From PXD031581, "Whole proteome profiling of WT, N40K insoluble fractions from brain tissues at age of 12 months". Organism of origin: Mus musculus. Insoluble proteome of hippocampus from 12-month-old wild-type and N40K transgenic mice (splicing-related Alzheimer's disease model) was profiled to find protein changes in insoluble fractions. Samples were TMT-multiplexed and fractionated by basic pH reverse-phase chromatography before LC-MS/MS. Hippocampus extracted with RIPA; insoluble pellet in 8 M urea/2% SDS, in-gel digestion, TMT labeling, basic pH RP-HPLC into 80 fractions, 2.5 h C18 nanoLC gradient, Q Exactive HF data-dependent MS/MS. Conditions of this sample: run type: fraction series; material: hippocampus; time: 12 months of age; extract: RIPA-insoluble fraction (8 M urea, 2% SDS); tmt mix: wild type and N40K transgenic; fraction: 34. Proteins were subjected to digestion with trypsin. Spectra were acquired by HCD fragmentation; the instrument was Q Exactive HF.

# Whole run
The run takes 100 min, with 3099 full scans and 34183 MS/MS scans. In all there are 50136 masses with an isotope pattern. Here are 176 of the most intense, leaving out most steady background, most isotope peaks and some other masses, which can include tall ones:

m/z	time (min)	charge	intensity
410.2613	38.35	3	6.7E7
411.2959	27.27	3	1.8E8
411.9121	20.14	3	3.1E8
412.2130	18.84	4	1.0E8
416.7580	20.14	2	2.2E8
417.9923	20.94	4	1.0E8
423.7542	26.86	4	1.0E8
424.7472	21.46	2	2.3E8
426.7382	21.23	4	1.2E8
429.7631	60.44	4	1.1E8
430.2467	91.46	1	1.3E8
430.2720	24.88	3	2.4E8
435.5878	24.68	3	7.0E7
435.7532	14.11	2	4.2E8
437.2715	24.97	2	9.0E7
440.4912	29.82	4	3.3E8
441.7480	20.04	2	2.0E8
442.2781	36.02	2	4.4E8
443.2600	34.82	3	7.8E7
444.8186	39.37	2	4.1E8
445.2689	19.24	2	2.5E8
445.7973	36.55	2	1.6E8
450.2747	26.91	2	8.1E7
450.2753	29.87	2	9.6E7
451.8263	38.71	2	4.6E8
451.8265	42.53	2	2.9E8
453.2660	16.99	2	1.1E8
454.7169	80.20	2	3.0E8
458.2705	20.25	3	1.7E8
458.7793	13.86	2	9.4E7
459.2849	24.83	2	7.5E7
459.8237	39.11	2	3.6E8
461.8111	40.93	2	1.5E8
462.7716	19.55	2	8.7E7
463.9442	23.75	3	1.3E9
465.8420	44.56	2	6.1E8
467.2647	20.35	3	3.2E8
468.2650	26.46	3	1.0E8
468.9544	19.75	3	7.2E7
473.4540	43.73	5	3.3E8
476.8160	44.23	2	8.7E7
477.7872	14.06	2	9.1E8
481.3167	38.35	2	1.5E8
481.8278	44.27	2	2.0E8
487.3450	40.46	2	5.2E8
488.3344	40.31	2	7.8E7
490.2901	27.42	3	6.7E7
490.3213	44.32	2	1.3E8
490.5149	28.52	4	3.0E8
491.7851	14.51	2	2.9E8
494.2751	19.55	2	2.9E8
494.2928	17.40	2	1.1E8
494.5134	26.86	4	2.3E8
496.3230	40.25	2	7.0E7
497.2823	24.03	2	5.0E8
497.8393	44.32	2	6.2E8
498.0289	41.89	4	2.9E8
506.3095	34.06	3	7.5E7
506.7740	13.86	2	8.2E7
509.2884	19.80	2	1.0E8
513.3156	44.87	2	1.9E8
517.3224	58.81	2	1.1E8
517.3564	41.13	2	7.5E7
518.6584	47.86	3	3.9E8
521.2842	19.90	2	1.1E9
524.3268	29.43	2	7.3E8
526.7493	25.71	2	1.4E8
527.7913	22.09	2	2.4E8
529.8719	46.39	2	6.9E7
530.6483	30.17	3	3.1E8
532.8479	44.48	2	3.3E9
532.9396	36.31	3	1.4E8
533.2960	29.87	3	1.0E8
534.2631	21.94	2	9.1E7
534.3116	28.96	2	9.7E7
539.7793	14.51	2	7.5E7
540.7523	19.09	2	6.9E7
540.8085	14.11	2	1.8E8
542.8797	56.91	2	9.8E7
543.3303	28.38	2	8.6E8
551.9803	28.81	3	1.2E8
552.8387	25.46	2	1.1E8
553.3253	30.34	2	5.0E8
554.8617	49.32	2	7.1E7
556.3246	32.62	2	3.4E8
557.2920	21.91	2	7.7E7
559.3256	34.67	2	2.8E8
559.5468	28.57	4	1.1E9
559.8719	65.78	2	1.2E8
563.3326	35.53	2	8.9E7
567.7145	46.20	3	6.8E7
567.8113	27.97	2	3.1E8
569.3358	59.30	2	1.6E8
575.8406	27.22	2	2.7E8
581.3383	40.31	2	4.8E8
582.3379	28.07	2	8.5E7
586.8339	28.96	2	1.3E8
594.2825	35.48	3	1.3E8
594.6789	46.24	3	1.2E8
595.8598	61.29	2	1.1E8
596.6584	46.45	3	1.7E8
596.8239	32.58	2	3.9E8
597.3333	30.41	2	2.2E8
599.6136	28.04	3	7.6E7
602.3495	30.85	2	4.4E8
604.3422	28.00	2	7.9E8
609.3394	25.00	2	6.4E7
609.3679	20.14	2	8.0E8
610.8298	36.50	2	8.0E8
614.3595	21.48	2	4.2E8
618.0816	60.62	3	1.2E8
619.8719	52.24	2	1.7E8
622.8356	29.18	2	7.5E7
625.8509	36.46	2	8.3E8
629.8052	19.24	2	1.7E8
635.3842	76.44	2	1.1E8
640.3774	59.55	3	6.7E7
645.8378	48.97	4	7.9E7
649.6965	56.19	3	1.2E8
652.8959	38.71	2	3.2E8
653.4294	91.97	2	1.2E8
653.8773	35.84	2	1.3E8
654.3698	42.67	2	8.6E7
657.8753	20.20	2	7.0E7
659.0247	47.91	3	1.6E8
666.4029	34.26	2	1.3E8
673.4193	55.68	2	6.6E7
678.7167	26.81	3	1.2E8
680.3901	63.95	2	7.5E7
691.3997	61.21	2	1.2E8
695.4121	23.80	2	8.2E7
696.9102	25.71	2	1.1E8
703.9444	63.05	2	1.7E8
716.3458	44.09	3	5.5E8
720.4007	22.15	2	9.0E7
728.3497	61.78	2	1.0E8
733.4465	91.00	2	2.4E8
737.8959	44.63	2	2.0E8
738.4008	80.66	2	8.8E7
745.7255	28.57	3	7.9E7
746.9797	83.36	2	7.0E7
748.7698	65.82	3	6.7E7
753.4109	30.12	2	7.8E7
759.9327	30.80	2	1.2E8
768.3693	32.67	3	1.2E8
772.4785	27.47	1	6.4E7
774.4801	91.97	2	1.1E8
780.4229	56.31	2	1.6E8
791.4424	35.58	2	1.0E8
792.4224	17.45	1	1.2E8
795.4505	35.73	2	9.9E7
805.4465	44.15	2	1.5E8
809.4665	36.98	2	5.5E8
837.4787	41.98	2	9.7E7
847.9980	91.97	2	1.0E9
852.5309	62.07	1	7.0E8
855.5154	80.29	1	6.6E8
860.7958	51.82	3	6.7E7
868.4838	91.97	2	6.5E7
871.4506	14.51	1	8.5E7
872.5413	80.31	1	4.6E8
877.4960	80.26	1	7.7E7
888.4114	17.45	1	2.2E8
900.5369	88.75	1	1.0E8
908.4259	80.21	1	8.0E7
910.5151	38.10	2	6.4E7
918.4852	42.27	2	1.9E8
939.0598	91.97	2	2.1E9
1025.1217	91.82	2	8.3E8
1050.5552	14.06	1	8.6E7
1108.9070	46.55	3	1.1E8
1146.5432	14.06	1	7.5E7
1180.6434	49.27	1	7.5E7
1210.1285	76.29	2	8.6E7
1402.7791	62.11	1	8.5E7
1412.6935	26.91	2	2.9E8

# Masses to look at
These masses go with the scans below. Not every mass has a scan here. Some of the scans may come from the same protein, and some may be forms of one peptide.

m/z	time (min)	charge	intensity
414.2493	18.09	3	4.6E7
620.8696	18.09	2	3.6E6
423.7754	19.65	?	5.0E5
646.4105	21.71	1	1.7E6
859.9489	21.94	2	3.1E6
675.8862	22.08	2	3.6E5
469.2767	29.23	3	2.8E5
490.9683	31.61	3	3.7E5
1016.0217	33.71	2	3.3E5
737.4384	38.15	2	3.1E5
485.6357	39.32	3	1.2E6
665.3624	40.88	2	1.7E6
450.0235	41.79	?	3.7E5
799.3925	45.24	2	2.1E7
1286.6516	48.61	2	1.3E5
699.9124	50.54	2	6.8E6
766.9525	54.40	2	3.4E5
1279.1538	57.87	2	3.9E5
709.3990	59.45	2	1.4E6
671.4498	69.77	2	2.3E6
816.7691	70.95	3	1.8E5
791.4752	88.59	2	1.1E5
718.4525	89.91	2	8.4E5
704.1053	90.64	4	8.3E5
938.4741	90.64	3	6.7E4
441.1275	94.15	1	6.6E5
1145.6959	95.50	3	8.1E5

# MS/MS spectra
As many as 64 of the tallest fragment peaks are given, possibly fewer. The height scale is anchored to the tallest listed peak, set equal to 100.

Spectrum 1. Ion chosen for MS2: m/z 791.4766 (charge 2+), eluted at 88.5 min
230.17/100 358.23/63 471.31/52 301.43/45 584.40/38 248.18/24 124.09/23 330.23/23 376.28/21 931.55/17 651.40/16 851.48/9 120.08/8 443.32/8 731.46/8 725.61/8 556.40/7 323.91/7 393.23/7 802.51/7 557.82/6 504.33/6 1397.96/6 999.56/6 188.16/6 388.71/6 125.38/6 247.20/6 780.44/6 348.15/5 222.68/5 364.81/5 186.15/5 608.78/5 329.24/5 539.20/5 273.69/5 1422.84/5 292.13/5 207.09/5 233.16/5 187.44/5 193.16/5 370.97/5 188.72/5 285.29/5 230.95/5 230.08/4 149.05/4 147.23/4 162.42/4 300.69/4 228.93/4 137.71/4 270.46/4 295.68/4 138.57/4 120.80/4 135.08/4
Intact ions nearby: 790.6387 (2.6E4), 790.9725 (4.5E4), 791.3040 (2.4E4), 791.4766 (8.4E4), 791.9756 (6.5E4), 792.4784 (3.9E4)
Peak identities: 230.17 = tag ion; 358.23 = b1; 471.31 = b2; 584.40 = b3; 330.23 = a1; 376.28 = y1; 931.55 = b6; 651.40 = y3; 851.48 = y5; 120.08 = imm F; 443.32 = a2; 731.46 = b4; 556.40 = a3; 802.51 = b5; 504.33 = y2; 780.44 = y4; 348.15 = int(FAE)
Top hit: (tmt)-QLLFAEFQK(tmt) (almost certain, 99%)
Source protein: Histone deacetylase 5 (Hdac5, Q9Z2V6)

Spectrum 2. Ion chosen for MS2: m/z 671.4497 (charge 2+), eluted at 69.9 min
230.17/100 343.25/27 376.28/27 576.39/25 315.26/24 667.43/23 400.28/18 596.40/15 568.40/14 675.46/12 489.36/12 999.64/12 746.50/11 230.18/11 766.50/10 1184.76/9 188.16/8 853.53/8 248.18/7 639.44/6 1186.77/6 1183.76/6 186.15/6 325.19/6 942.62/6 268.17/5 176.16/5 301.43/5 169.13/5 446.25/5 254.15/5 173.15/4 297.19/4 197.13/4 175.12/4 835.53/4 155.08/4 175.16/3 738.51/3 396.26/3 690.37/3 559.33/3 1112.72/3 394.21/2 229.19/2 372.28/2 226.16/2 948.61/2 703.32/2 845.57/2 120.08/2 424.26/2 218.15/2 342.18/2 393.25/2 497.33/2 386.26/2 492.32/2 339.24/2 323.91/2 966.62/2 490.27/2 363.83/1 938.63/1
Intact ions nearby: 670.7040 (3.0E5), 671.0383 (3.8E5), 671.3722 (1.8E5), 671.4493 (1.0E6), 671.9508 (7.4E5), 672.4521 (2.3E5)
Peak identities: 230.17 = tag ion; 343.25 = b1; 376.28 = y1; 576.39 = y3; 315.26 = a1; 667.43 = b5; 400.28 = b2; 596.40 = b4; 568.40 = a4; 675.46 = y4; 489.36 = y2; 999.64 = y8; 746.50 = y5; 766.50 = b6; 853.53 = b7; 639.44 = a5; 325.19 = int(GPVA); 942.62 = y7; 268.17 = int(PVA); 169.13 = int(PV-CO); 254.15 = int(GPV); 197.13 = int(PV); 835.53 = b7-H2O; 155.08 = int(GP); 738.51 = a6; 372.28 = a2; 948.61 = b8-H2O; 845.57 = y6; 497.33 = b3; 966.62 = b8; 938.63 = a8
Top hit: (tmt)-LGPVAVSIK(tmt) (almost certain, 99%)
Source protein: Signal-induced proliferation-associated 1-like protein 3 (Sipa1l3, G3X9J0)

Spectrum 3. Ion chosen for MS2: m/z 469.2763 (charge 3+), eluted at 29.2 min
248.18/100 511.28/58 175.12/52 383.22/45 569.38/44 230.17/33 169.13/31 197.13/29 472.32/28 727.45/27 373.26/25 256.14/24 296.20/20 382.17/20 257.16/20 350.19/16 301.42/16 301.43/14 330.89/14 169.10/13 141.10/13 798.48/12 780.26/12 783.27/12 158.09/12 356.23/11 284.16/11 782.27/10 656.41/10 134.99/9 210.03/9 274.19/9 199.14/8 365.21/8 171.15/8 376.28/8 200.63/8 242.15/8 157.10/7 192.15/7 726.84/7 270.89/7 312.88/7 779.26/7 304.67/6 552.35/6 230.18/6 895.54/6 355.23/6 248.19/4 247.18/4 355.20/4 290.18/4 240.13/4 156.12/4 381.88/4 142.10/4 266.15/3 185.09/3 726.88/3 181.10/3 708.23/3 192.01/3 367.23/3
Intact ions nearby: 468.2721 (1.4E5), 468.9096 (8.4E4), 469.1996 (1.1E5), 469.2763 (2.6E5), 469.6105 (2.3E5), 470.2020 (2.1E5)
Peak identities: 511.28 = b2; 175.12 = y1; 383.22 = b1; 569.38 = y5; 230.17 = tag ion; 169.13 = int(PV-CO); 197.13 = int(PV); 472.32 = y4; 727.45 = y7; 373.26 = y3; 256.14 = b2++; 296.20 = int(PVV); 257.16 = y2-NH3; 169.10 = int(PA); 141.10 = int(PA-CO); 798.48 = y8; 158.09 = y1-NH3; 356.23 = y3-NH3; 284.16 = int(SPV); 656.41 = y6; 274.19 = y2; 199.14 = int(VV); 171.15 = int(VV-CO); 157.10 = int(SP-CO); 304.67 = b3++; 552.35 = y5-NH3; 895.54 = y9; 355.23 = a1; 355.20 = int(ASPV); 240.13 = int(PAA); 266.15 = int(SPV-H2O); 185.09 = int(SP)
Top hit: (tmt)-H(ox)QPAASPVVVR (more likely than not, 75%)
Source protein: Myelin-associated oligodendrocyte basic protein (Mobp, Q9D2P8), if the peptide is right

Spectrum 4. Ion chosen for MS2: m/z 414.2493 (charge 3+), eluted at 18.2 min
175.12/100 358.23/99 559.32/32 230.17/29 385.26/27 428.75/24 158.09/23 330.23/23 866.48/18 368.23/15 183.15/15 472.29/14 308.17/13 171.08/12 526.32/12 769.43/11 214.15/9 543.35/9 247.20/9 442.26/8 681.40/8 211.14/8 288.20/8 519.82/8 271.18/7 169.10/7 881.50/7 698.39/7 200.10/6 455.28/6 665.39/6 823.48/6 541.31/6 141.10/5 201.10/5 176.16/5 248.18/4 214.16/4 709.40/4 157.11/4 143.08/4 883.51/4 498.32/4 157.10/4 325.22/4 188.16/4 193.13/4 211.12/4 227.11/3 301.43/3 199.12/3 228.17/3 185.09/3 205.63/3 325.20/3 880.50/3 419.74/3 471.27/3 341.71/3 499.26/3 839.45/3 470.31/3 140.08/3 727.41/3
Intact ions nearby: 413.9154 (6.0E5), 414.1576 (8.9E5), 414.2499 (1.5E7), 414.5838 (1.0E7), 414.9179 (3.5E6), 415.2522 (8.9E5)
Peak identities: 175.12 = y1; 358.23 = b1; 559.32 = y5; 230.17 = tag ion; 385.26 = y3; 428.75 = b6++; 158.09 = y1-NH3; 330.23 = a1; 866.48 = y8-NH3; 368.23 = y3-NH3; 183.15 = int(PL-CO); 472.29 = y4; 526.32 = b3; 769.43 = y7-NH3; 442.26 = y8++; 211.14 = int(PL); 288.20 = y2; 271.18 = y2-NH3; 169.10 = int(PA); 698.39 = y6-NH3; 455.28 = b2; 665.39 = b4-NH3; 541.31 = y5-H2O; 141.10 = int(PA-CO); 157.11 = y1-H2O; 883.51 = y8; 498.32 = a3; 157.10 = int(SP-CO); 193.13 = y3++; 185.09 = int(SP); 325.20 = int(PAR); 419.74 = b6-H2O++; 341.71 = b4++; 499.26 = int(PARSS); 839.45 = b6-NH3
Top hit: (tmt)-QPARSSPLR (almost certain, 99%)
Source protein: Myelin-associated oligodendrocyte basic protein (Mobp, Q9D2P8)

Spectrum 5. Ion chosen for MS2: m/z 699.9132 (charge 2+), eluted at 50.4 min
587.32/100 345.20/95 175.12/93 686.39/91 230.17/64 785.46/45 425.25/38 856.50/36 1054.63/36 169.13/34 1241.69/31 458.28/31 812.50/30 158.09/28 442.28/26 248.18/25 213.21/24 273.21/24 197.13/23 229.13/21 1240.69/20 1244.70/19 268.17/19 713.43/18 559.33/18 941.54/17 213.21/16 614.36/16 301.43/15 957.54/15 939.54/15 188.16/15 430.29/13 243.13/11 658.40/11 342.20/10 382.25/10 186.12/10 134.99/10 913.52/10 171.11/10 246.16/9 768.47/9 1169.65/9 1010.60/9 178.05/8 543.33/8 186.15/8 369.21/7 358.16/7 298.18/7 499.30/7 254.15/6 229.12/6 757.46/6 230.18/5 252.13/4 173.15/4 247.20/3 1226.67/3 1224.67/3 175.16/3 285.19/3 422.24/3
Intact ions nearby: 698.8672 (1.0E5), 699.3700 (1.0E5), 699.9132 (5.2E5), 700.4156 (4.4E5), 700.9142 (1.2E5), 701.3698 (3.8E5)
Peak identities: 587.32 = b3; 345.20 = b1; 175.12 = y1; 686.39 = b4; 230.17 = tag ion; 785.46 = b5; 425.25 = y4-NH3; 856.50 = b6; 1054.63 = y10; 169.13 = int(PV-CO); 458.28 = b2; 812.50 = y8; 158.09 = y1-NH3; 442.28 = y4; 197.13 = int(PV); 229.13 = y2-NH3; 268.17 = int(PVA); 713.43 = y7; 559.33 = a3; 941.54 = y9; 614.36 = y6; 957.54 = b7; 939.54 = b7-H2O; 430.29 = a2; 243.13 = int(LE); 658.40 = a4; 342.20 = int(LEV); 171.11 = int(VA); 246.16 = y2; 543.33 = y5; 369.21 = int(VATP); 298.18 = int(TPV); 229.12 = int(EV); 757.46 = a5
Top hit: (tmt)-DLEVVATPVAR (almost certain, 99%)
Source protein: Large ribosomal subunit protein mL65 (Mrps30, Q9D0G0)

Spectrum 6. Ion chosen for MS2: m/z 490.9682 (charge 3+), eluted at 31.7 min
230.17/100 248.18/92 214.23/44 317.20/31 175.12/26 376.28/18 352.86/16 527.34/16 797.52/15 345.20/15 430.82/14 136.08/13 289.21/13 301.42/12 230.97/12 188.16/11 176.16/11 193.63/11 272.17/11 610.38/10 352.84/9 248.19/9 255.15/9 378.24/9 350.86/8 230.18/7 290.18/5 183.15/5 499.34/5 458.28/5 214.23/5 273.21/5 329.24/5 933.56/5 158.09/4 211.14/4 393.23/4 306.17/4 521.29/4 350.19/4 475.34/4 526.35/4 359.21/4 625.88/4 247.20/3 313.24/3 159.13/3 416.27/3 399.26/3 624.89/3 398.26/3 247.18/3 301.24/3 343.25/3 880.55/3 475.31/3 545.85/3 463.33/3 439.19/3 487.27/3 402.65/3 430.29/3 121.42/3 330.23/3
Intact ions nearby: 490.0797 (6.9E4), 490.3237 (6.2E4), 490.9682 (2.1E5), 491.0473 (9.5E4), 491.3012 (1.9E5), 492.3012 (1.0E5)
Peak identities: 230.17 = tag ion; 317.20 = b1; 175.12 = y1; 527.34 = b3; 797.52 = y5; 289.21 = a1; 272.17 = y2; 610.38 = b4-CH4SO; 255.15 = y2-NH3; 499.34 = a3; 158.09 = y1-NH3; 399.26 = y5++; 880.55 = y6-CH4SO
Top hit: (tmt)-SPLM(ox)PAK(tmt)PR (almost certain, 98%)
Source protein: Myelin-associated oligodendrocyte basic protein (Mobp, Q9D2P8)

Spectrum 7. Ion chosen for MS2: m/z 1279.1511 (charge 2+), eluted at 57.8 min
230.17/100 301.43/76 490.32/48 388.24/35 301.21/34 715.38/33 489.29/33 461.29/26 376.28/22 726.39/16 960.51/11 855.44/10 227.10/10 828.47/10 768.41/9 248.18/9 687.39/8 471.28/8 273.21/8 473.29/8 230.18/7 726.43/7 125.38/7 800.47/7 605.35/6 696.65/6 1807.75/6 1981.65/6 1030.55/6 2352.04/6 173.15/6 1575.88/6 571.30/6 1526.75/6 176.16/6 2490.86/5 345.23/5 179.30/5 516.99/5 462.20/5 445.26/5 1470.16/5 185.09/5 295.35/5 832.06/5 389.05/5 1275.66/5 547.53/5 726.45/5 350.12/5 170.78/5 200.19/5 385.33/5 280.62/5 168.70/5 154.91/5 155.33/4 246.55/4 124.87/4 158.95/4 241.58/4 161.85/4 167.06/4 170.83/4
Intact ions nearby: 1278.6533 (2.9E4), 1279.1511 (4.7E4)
Peak identities: 230.17 = tag ion; 490.32 = y2; 388.24 = b2; 301.21 = b1; 715.38 = b5; 489.29 = b3; 461.29 = a3; 376.28 = y1; 855.44 = y5; 227.10 = int(PE); 828.47 = b6; 768.41 = y4; 687.39 = a5; 471.28 = b3-H2O; 273.21 = a1; 473.29 = y2-NH3; 800.47 = a6; 605.35 = y3; 1030.55 = b8; 1526.75 = y12
Top hit: (tmt)-ASTPEIMATTPDGTVSYDNK(tmt) via the M+1 peak (almost certain, 99%)
Source protein: Protein furry homolog (Fry, E9Q8I9)

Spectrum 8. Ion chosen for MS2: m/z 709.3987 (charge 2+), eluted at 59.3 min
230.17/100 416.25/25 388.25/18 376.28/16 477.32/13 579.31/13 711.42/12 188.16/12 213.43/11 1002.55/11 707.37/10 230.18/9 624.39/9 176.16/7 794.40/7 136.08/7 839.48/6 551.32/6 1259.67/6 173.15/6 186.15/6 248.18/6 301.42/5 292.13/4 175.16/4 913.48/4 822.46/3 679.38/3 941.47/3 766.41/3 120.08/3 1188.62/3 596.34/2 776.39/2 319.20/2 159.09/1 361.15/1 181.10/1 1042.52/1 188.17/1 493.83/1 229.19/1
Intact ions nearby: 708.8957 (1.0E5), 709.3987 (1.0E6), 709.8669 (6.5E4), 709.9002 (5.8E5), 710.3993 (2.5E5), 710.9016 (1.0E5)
Peak identities: 230.17 = tag ion; 416.25 = b1; 388.25 = a1; 376.28 = y1; 477.32 = y2; 579.31 = b2; 711.42 = y4; 1002.55 = y6; 707.37 = b3; 624.39 = y3; 794.40 = b4; 136.08 = imm Y; 839.48 = y5; 551.32 = a2; 292.13 = int(YQ); 913.48 = a5; 822.46 = y5-NH3; 679.38 = a3; 941.47 = b5; 766.41 = a4; 120.08 = imm F; 776.39 = b4-H2O; 159.09 = imm W; 1042.52 = b6
Top hit: (tmt)-WYQSFTK(tmt) (almost certain, 99%)
Source protein: Large ribosomal subunit protein mL65 (Mrps30, Q9D0G0)

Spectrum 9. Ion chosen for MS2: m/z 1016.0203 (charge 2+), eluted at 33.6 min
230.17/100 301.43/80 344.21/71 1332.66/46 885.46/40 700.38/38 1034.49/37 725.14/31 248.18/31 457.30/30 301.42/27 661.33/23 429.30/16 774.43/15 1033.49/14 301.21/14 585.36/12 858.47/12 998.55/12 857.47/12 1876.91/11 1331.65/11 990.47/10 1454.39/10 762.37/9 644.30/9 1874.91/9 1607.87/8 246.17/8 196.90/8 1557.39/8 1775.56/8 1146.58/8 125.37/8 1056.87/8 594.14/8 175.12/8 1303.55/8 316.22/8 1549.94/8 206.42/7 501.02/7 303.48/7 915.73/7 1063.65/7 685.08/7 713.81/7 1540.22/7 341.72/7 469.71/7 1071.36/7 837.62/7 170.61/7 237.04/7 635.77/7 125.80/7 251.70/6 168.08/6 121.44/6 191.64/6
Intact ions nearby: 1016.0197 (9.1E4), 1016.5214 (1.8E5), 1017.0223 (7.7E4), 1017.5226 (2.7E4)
Peak identities: 230.17 = tag ion; 344.21 = b1; 885.46 = b6; 700.38 = b4; 457.30 = b2; 661.33 = y7; 429.30 = a2; 1033.49 = y11; 585.36 = b3; 858.47 = a6 iso1; 998.55 = b7; 857.47 = a6; 1331.65 = y14; 762.37 = y8; 644.30 = y7-NH3; 1146.58 = y12; 175.12 = y1; 316.22 = a1
Top hit: (tmt)-NLQN(deam)GQLPSSTPASSGSR (almost certain, 99%)
Source protein: Signal-induced proliferation-associated 1-like protein 3 (Sipa1l3, G3X9J0)

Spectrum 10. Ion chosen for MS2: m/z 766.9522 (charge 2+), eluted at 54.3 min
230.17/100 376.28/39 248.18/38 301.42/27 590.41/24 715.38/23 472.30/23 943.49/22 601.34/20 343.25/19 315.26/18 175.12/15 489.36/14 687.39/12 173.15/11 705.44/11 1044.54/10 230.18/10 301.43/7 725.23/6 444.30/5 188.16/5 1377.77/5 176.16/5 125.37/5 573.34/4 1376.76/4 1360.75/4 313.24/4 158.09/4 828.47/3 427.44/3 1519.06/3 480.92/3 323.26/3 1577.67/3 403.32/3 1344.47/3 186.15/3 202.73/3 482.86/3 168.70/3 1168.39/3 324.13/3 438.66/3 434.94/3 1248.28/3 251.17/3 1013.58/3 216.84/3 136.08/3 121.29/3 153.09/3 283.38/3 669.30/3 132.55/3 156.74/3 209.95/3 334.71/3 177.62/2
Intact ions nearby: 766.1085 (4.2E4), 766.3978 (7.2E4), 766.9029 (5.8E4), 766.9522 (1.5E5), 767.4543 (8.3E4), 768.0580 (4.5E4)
Peak identities: 230.17 = tag ion; 376.28 = y1; 590.41 = y3; 715.38 = b4; 472.30 = b2; 943.49 = b6; 601.34 = b3; 343.25 = b1; 315.26 = a1; 489.36 = y2; 687.39 = a4; 705.44 = y4; 1044.54 = b7; 444.30 = a2; 573.34 = a3; 828.47 = b5
Top hit: (tmt)-LEENIDTIK(tmt) (almost certain, 99%)
Source protein: DNA repair protein RAD50 (Rad50, P70388)

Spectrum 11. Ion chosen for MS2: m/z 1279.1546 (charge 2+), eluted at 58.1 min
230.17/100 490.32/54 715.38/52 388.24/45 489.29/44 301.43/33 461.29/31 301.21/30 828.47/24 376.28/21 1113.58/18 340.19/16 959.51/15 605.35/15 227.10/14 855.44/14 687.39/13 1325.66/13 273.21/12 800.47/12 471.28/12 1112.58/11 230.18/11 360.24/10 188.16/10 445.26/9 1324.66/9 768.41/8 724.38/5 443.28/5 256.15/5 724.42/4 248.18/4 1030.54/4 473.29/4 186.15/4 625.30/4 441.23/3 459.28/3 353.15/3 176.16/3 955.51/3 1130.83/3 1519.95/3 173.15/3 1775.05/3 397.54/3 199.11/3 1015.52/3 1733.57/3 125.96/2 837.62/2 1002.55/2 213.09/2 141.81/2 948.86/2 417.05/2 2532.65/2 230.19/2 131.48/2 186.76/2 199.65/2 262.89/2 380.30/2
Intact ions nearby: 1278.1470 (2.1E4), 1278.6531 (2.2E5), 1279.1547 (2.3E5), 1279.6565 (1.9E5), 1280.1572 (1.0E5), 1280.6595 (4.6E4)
Peak identities: 230.17 = tag ion; 490.32 = y2; 715.38 = b5; 388.24 = b2; 489.29 = b3; 461.29 = a3; 301.21 = b1; 828.47 = b6; 376.28 = y1; 1113.58 = b9-H2O; 340.19 = int(PEI); 959.51 = b7; 605.35 = y3; 227.10 = int(PE); 855.44 = y5; 687.39 = a5; 1325.66 = y10 iso1; 273.21 = a1; 800.47 = a6; 471.28 = b3-H2O; 1112.58 = y8; 360.24 = a2; 1324.66 = y10; 768.41 = y4; 1030.54 = b8; 473.29 = y2-NH3; 441.23 = int(TPEI); 199.11 = int(TP); 1002.55 = a8; 213.09 = int(PD)
Top hit: (tmt)-ASTPEIMATTPDGTVSYDNK(tmt) via the M+1 peak (almost certain, 99%)
Source protein: Protein furry homolog (Fry, E9Q8I9)

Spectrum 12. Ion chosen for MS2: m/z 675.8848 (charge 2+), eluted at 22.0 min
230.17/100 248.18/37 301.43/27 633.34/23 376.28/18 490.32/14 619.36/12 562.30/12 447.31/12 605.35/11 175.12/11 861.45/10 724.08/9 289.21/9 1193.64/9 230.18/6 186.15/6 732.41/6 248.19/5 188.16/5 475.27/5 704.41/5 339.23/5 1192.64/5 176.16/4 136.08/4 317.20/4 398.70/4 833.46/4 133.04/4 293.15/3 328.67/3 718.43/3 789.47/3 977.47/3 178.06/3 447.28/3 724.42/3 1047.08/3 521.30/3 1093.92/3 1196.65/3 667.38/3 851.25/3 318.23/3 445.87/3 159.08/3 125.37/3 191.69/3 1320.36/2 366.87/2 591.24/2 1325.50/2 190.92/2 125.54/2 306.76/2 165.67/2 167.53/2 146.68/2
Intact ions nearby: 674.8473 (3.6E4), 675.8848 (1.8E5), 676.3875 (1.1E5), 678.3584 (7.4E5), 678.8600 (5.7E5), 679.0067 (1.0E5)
Peak identities: 230.17 = tag ion; 633.34 = b5; 376.28 = y1; 490.32 = y2; 619.36 = y3; 562.30 = b4; 605.35 = a5; 861.45 = b7; 289.21 = a1; 732.41 = b6; 475.27 = b3; 704.41 = a6; 317.20 = b1; 833.46 = a7; 718.43 = y4; 789.47 = y5; 447.28 = a3
Top hit: (tmt)-SGTSAVENK(tmt) (almost certain, 99%)
Source protein: Serine/threonine-protein kinase PLK2 (Plk2, P53351)

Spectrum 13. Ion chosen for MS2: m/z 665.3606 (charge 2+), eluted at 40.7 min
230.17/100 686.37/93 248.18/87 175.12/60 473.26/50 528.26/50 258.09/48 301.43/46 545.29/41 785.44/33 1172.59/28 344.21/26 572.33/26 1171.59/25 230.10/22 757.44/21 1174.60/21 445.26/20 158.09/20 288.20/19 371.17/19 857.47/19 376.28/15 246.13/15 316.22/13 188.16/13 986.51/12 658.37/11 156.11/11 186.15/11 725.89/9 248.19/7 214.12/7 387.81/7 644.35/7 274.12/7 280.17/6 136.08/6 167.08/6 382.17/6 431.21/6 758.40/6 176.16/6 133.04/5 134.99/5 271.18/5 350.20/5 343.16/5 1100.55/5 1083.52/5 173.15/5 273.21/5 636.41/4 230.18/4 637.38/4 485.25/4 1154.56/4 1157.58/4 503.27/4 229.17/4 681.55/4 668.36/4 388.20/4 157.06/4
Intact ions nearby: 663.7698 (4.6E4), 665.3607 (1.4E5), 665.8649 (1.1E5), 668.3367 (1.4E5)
Peak identities: 230.17 = tag ion; 686.37 = b4; 175.12 = y1; 473.26 = b2; 528.26 = y4-NH3; 258.09 = int(PC(cam)); 545.29 = y4; 785.44 = b5; 344.21 = b1; 572.33 = b3; 230.10 = int(PC(cam)-CO); 757.44 = a5; 445.26 = a2; 158.09 = y1-NH3; 288.20 = y2; 371.17 = int(PC(cam)L); 857.47 = y7; 246.13 = int(C(cam)L-CO); 316.22 = a1; 986.51 = y8; 658.37 = a4; 214.12 = int(VN); 644.35 = y5; 274.12 = int(C(cam)L); 431.21 = y3-NH3; 758.40 = y6; 133.04 = imm C(cam); 271.18 = y2-NH3; 343.16 = int(EVN); 668.36 = b4-H2O
Top hit: (tmt)-NEVNVPC(cam)LR (almost certain, 99%)
Source protein: Protein furry homolog (Fry, E9Q8I9)

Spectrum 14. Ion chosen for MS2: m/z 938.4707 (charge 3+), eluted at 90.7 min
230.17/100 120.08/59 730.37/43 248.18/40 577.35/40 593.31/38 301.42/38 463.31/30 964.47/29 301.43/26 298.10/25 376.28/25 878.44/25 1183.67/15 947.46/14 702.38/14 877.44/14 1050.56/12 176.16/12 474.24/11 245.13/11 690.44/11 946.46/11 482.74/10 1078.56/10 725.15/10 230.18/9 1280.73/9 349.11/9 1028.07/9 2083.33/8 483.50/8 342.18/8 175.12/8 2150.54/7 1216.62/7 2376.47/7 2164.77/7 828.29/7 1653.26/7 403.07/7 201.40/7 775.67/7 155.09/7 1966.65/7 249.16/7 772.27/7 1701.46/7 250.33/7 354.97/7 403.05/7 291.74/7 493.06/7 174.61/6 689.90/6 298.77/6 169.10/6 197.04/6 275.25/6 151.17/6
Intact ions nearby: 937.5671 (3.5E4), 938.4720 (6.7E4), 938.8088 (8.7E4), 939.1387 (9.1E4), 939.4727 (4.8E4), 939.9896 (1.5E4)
Peak identities: 230.17 = tag ion; 120.08 = imm F; 730.37 = b4; 577.35 = y3; 593.31 = b3; 463.31 = y2; 964.47 = b6; 376.28 = y1; 702.38 = a4; 877.44 = b5; 690.44 = y4; 946.46 = b6-H2O; 482.74 = b6++; 342.18 = int(PPF)
Top hit: (tmt)-FSEHFSIHC(cam)C(cam)PPFTFLNSK(tmt) (highly likely, 90%)
Source protein: Myelin-associated oligodendrocyte basic protein (Mobp, Q9D2P8)

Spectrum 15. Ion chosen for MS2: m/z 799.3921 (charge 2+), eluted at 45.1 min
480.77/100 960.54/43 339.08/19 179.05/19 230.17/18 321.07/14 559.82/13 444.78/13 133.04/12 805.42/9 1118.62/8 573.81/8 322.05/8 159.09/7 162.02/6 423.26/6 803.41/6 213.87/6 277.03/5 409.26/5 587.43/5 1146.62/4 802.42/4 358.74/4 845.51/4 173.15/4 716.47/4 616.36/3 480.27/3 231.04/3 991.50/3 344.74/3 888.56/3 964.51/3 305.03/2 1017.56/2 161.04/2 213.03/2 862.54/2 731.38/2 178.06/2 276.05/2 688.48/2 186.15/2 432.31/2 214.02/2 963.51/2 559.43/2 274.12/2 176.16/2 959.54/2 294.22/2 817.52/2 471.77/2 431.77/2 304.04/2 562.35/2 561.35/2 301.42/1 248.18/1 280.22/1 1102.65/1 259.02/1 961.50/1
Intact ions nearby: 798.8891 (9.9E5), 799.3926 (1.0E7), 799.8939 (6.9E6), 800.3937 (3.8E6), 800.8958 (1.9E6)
Peak identities: 480.77 = b4++; 960.54 = b4; 339.08 = y2; 179.05 = y1; 230.17 = tag ion; 321.07 = y2-H2O; 133.04 = imm C(cam); 1118.62 = a5; 573.81 = b5++; 159.09 = imm W; 587.43 = b1; 1146.62 = b5; 845.51 = b3; 716.47 = b2; 161.04 = y1-H2O; 688.48 = a2; 559.43 = a1; 274.12 = int(IC(cam)); 817.52 = a3; 471.77 = b4-H2O++
Top hit: (tmt)-K(tmt)EEDWIC(cam)C(cam) (almost certain, 99%)
Source protein: Myelin-associated oligodendrocyte basic protein (Mobp, Q9D2P8)

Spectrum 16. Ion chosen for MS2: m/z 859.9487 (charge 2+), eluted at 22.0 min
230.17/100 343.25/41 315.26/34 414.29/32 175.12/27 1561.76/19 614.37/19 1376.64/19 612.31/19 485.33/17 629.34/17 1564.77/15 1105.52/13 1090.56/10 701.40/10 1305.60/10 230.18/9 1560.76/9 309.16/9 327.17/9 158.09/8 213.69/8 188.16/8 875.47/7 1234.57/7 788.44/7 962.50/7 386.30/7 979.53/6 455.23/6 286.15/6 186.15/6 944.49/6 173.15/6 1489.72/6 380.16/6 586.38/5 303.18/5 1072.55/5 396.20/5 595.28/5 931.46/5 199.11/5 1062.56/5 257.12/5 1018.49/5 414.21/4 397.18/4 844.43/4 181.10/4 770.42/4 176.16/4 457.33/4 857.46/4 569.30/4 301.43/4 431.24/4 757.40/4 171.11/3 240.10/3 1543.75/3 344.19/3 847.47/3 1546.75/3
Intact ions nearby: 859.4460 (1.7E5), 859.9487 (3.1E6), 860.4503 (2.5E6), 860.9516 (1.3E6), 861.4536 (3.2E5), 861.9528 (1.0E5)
Peak identities: 230.17 = tag ion; 343.25 = b1; 315.26 = a1; 414.29 = b2; 175.12 = y1; 614.37 = b4; 1376.64 = y13; 612.31 = y5-NH3; 485.33 = b3; 629.34 = y5; 1105.52 = y10; 1090.56 = b9; 701.40 = b5; 1305.60 = y12; 309.16 = int(QPT-H2O); 327.17 = int(QPT); 158.09 = y1-NH3; 875.47 = b7; 1234.57 = y11; 788.44 = b6; 962.50 = b8; 386.30 = a2; 455.23 = int(QPTQ); 286.15 = y2-NH3; 944.49 = b8-H2O; 586.38 = a4; 303.18 = y2; 1072.55 = b9-H2O; 931.46 = y8; 199.11 = int(PT); 1062.56 = a9; 257.12 = int(QQ); 1018.49 = y9; 414.21 = y3-NH3; 844.43 = y7; 181.10 = int(PT-H2O); 770.42 = b6-H2O; 457.33 = a3; 857.46 = b7-H2O; 431.24 = y3; 757.40 = y6; 171.11 = int(PT-CO); 847.47 = a7
Top hit: (tmt)-LAAESSSSQPTQQR (almost certain, 99%)
Source protein: Dystrobrevin alpha (Dtna, Q9D2N4)

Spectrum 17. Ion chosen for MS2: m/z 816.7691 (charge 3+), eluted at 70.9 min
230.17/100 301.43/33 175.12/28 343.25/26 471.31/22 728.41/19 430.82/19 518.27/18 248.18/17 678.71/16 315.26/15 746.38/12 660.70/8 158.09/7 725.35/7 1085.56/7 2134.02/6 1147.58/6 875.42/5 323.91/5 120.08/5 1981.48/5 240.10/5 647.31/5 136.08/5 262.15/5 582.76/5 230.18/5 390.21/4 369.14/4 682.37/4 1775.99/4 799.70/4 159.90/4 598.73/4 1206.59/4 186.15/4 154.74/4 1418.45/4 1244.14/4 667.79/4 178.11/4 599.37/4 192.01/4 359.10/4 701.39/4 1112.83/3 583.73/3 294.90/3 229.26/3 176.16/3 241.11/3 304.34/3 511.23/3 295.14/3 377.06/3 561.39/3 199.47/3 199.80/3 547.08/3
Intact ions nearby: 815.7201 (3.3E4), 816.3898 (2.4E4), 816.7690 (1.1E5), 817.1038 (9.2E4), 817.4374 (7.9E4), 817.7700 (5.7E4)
Peak identities: 230.17 = tag ion; 175.12 = y1; 343.25 = b1; 471.31 = b2; 728.41 = b4; 518.27 = y4; 315.26 = a1; 746.38 = y6; 158.09 = y1-NH3; 1085.56 = b7; 875.42 = y7; 647.31 = y5; 262.15 = y2; 390.21 = y3; 682.37 = y9++; 599.37 = b3
Top hit: (tmt)-LQQELEDK(tmt)MEVEQQSR (almost certain, 99%)
Source protein: Unconventional myosin-XVIIIa (Myo18a, Q9JMH9)

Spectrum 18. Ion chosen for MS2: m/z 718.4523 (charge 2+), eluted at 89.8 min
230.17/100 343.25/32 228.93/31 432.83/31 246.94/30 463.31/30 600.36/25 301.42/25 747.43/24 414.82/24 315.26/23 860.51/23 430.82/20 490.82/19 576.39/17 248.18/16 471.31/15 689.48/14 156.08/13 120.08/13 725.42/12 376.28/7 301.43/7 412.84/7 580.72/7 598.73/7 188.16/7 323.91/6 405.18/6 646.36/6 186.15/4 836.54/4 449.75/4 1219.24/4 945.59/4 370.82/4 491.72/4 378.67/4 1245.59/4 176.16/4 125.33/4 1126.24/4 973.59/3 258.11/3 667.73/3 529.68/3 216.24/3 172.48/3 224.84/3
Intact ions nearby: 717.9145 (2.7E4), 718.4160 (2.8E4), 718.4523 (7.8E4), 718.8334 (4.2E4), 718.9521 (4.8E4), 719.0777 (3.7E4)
Peak identities: 230.17 = tag ion; 343.25 = b1; 463.31 = y2; 600.36 = b3; 747.43 = b4; 315.26 = a1; 860.51 = b5; 576.39 = y3; 471.31 = b2; 689.48 = y4; 120.08 = imm F; 376.28 = y1; 405.18 = int(QEF); 836.54 = y5; 945.59 = a6; 973.59 = b6
Top hit: (tmt)-LQEFLLSK(tmt) (almost certain, 99%)
Source protein: Histone deacetylase 5 (Hdac5, Q9Z2V6) (or a close relative)

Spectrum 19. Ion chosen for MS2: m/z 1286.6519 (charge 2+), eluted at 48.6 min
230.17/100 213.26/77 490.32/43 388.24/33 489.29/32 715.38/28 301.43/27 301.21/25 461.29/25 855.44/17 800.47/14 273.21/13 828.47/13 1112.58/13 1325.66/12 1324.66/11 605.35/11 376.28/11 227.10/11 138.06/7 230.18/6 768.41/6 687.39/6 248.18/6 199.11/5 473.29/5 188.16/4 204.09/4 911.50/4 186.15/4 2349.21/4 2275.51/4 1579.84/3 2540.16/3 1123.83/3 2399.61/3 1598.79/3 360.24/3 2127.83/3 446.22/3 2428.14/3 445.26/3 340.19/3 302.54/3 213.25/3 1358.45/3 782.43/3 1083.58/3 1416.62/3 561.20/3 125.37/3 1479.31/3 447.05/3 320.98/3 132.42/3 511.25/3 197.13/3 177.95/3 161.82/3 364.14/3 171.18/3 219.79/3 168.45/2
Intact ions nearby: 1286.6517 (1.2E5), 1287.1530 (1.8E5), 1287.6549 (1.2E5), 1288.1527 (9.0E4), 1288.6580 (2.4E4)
Peak identities: 230.17 = tag ion; 490.32 = y2; 388.24 = b2; 489.29 = b3; 715.38 = b5; 301.21 = b1; 461.29 = a3; 855.44 = y5; 800.47 = a6; 273.21 = a1; 828.47 = b6; 1112.58 = y8; 1325.66 = y10 iso1; 1324.66 = y10; 605.35 = y3; 376.28 = y1; 227.10 = int(PE); 768.41 = y4; 687.39 = a5; 199.11 = int(TP); 473.29 = y2-NH3; 911.50 = b7-CH4SO; 360.24 = a2; 340.19 = int(PEI)
Top hit: (tmt)-ASTPEIM(ox)ATTPDGTVSYDNK(tmt) (almost certain, 99%)
Source protein: Protein furry homolog (Fry, E9Q8I9)

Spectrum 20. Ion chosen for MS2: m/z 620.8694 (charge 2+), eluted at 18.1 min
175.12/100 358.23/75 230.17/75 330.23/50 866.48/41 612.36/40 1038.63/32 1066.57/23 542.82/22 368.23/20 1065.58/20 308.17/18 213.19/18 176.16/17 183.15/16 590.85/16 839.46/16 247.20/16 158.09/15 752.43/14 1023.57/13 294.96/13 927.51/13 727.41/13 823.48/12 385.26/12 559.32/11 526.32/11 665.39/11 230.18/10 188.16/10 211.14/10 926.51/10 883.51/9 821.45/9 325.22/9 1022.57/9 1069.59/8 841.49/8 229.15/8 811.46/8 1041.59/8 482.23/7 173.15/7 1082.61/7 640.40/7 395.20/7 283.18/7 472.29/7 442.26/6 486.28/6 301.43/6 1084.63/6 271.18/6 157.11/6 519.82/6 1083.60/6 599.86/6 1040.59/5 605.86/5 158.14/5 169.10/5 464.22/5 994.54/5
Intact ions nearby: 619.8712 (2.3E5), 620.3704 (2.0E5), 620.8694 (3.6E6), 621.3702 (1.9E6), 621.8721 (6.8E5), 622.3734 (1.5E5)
The same neutral mass as scan 4, at another charge and at about the same time. Recurring here: that scan's b1, b3, y1, y3, y4, y5, y8 and y8++.
Peak identities: 175.12 = y1; 358.23 = b1; 230.17 = tag ion; 330.23 = a1; 866.48 = y8-NH3; 612.36 = parent-NH3++; 368.23 = y3-NH3; 183.15 = int(PL-CO); 839.46 = b6-NH3; 158.09 = y1-NH3; 752.43 = b5-NH3; 385.26 = y3; 559.32 = y5; 526.32 = b3; 665.39 = b4-NH3; 211.14 = int(PL); 883.51 = y8; 472.29 = y4; 442.26 = y8++; 271.18 = y2-NH3; 157.11 = y1-H2O; 169.10 = int(PA)
Top hit: (tmt)-QPARSSPLR (almost certain, 99%)
Source protein: Myelin-associated oligodendrocyte basic protein (Mobp, Q9D2P8)

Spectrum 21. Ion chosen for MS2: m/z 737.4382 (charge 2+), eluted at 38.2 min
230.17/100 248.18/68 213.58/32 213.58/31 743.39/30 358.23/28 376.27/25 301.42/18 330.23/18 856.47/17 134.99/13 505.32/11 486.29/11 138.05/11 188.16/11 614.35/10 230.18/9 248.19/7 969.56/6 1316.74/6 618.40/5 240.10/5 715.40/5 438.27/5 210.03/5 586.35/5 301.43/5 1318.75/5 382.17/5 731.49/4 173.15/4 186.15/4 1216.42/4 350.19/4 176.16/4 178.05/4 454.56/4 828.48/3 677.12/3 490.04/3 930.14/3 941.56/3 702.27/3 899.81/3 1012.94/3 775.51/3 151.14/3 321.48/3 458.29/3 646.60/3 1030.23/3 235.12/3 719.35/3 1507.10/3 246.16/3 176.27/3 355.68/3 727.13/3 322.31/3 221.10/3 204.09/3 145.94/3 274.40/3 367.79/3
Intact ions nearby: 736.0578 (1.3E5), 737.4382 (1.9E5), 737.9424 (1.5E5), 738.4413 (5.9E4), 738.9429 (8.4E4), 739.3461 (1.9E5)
Peak identities: 230.17 = tag ion; 743.39 = b4; 358.23 = b1; 376.27 = y1; 330.23 = a1; 856.47 = b5; 505.32 = y2; 486.29 = b2; 614.35 = b3; 969.56 = b6; 618.40 = y3; 715.40 = a4; 586.35 = a3; 731.49 = y4; 828.48 = a5; 941.56 = a6; 458.29 = a2
Top hit: (tmt)-QQQELLEK(tmt) (almost certain, 99%)
Source protein: a variant or close relative of Histone deacetylase 5 (Hdac5, Q9Z2V6)

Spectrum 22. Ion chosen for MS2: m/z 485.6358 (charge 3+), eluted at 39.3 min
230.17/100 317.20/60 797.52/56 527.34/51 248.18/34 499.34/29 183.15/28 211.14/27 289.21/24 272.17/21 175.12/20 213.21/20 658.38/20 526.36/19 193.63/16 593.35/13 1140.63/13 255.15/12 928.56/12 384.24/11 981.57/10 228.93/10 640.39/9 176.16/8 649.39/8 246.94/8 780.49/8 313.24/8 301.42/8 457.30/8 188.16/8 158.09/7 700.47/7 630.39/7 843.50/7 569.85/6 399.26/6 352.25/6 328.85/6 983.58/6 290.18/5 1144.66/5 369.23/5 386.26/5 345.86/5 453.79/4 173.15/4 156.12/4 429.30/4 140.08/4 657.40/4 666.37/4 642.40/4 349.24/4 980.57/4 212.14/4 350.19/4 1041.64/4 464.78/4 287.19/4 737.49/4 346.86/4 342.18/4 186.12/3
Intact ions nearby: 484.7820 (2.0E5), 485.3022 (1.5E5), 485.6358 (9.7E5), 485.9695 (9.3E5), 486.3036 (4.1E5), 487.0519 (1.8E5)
Against scan 6, the neutral mass is about 16.00 Da lighter. Recurring here: scan 6's b1, b3, y1, y2, y5 and y5++.
Peak identities: 230.17 = tag ion; 317.20 = b1; 797.52 = y5; 527.34 = b3; 499.34 = a3; 183.15 = int(PL-CO); 211.14 = int(PL); 289.21 = a1; 272.17 = y2; 175.12 = y1; 658.38 = b4; 526.36 = int(PAK(tmt)); 255.15 = y2-NH3; 928.56 = y6; 780.49 = y5-NH3; 158.09 = y1-NH3; 700.47 = y4; 630.39 = a4; 569.85 = y8++; 399.26 = y5++; 386.26 = a2; 429.30 = int(AK(tmt)); 657.40 = int(MPAK(tmt)); 1041.64 = y7; 464.78 = y6++; 342.18 = int(PLM)
Top hit: (tmt)-SPLMPAK(tmt)PR (almost certain, 99%)
Source protein: Myelin-associated oligodendrocyte basic protein (Mobp, Q9D2P8)

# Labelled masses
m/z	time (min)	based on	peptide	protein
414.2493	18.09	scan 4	(tmt)-QPARSSPLR	Mobp
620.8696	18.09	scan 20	(tmt)-QPARSSPLR	Mobp
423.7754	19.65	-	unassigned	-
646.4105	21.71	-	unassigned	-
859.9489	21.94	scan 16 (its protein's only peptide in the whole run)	(tmt)-LAAESSSSQPTQQR	Dtna (rests on one peptide)
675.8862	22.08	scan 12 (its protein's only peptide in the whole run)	(tmt)-SGTSAVENK(tmt)	Plk2 (rests on one peptide)
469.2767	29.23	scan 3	(tmt)-H(ox)QPAASPVVVR (uncertain)	Mobp, if the peptide is right
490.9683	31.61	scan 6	(tmt)-SPLM(ox)PAK(tmt)PR	Mobp
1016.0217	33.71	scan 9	(tmt)-NLQN(deam)GQLPSSTPASSGSR	Sipa1l3
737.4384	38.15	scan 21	(tmt)-QQQELLEK(tmt)	a variant or close relative of Hdac5
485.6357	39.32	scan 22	(tmt)-SPLMPAK(tmt)PR	Mobp
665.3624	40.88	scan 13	(tmt)-NEVNVPC(cam)LR	Fry
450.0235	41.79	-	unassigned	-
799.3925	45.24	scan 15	(tmt)-K(tmt)EEDWIC(cam)C(cam)	Mobp
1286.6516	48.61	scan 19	(tmt)-ASTPEIM(ox)ATTPDGTVSYDNK(tmt)	Fry
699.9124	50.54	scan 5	(tmt)-DLEVVATPVAR	Mrps30
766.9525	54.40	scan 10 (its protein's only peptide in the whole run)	(tmt)-LEENIDTIK(tmt)	Rad50 (rests on one peptide)
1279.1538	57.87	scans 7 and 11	(tmt)-ASTPEIMATTPDGTVSYDNK(tmt) via the M+1 peak	Fry
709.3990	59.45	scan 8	(tmt)-WYQSFTK(tmt)	Mrps30
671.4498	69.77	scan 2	(tmt)-LGPVAVSIK(tmt)	Sipa1l3
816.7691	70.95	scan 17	(tmt)-LQQELEDK(tmt)MEVEQQSR	Myo18a
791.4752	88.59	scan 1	(tmt)-QLLFAEFQK(tmt)	Hdac5
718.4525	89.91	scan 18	(tmt)-LQEFLLSK(tmt)	Hdac5 (or a close relative)
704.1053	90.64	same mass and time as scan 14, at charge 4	(tmt)-FSEHFSIHC(cam)C(cam)PPFTFLNSK(tmt)	Mobp
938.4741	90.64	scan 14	(tmt)-FSEHFSIHC(cam)C(cam)PPFTFLNSK(tmt)	Mobp
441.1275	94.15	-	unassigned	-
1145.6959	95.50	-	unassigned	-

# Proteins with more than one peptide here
- Scans 1, 18 and 21: 3 peptides of Histone deacetylase 5 (Hdac5, Q9Z2V6) or of its close relatives.
- Scans 2 and 9: 2 peptides of Signal-induced proliferation-associated 1-like protein 3 (Sipa1l3, G3X9J0). These scans cover residues 113-130 and 517-525 of its 1776 residues.
- Scans 4, 6, 14, 15, 20 and 22: 4 peptides of Myelin-associated oligodendrocyte basic protein (Mobp, Q9D2P8). These scans cover residues 18-36, 56-63, 98-106 and 145-153 of its 170 residues. Scan 3 may belong here too.
- Scans 5 and 8: 2 peptides of Large ribosomal subunit protein mL65 (Mrps30, Q9D0G0). These scans cover residues 33-43 and 105-111 of its 442 residues.
- Scans 7, 11, 13 and 19: 2 peptides of Protein furry homolog (Fry, E9Q8I9). These scans cover residues 330-338 and 938-957 of its 3020 residues.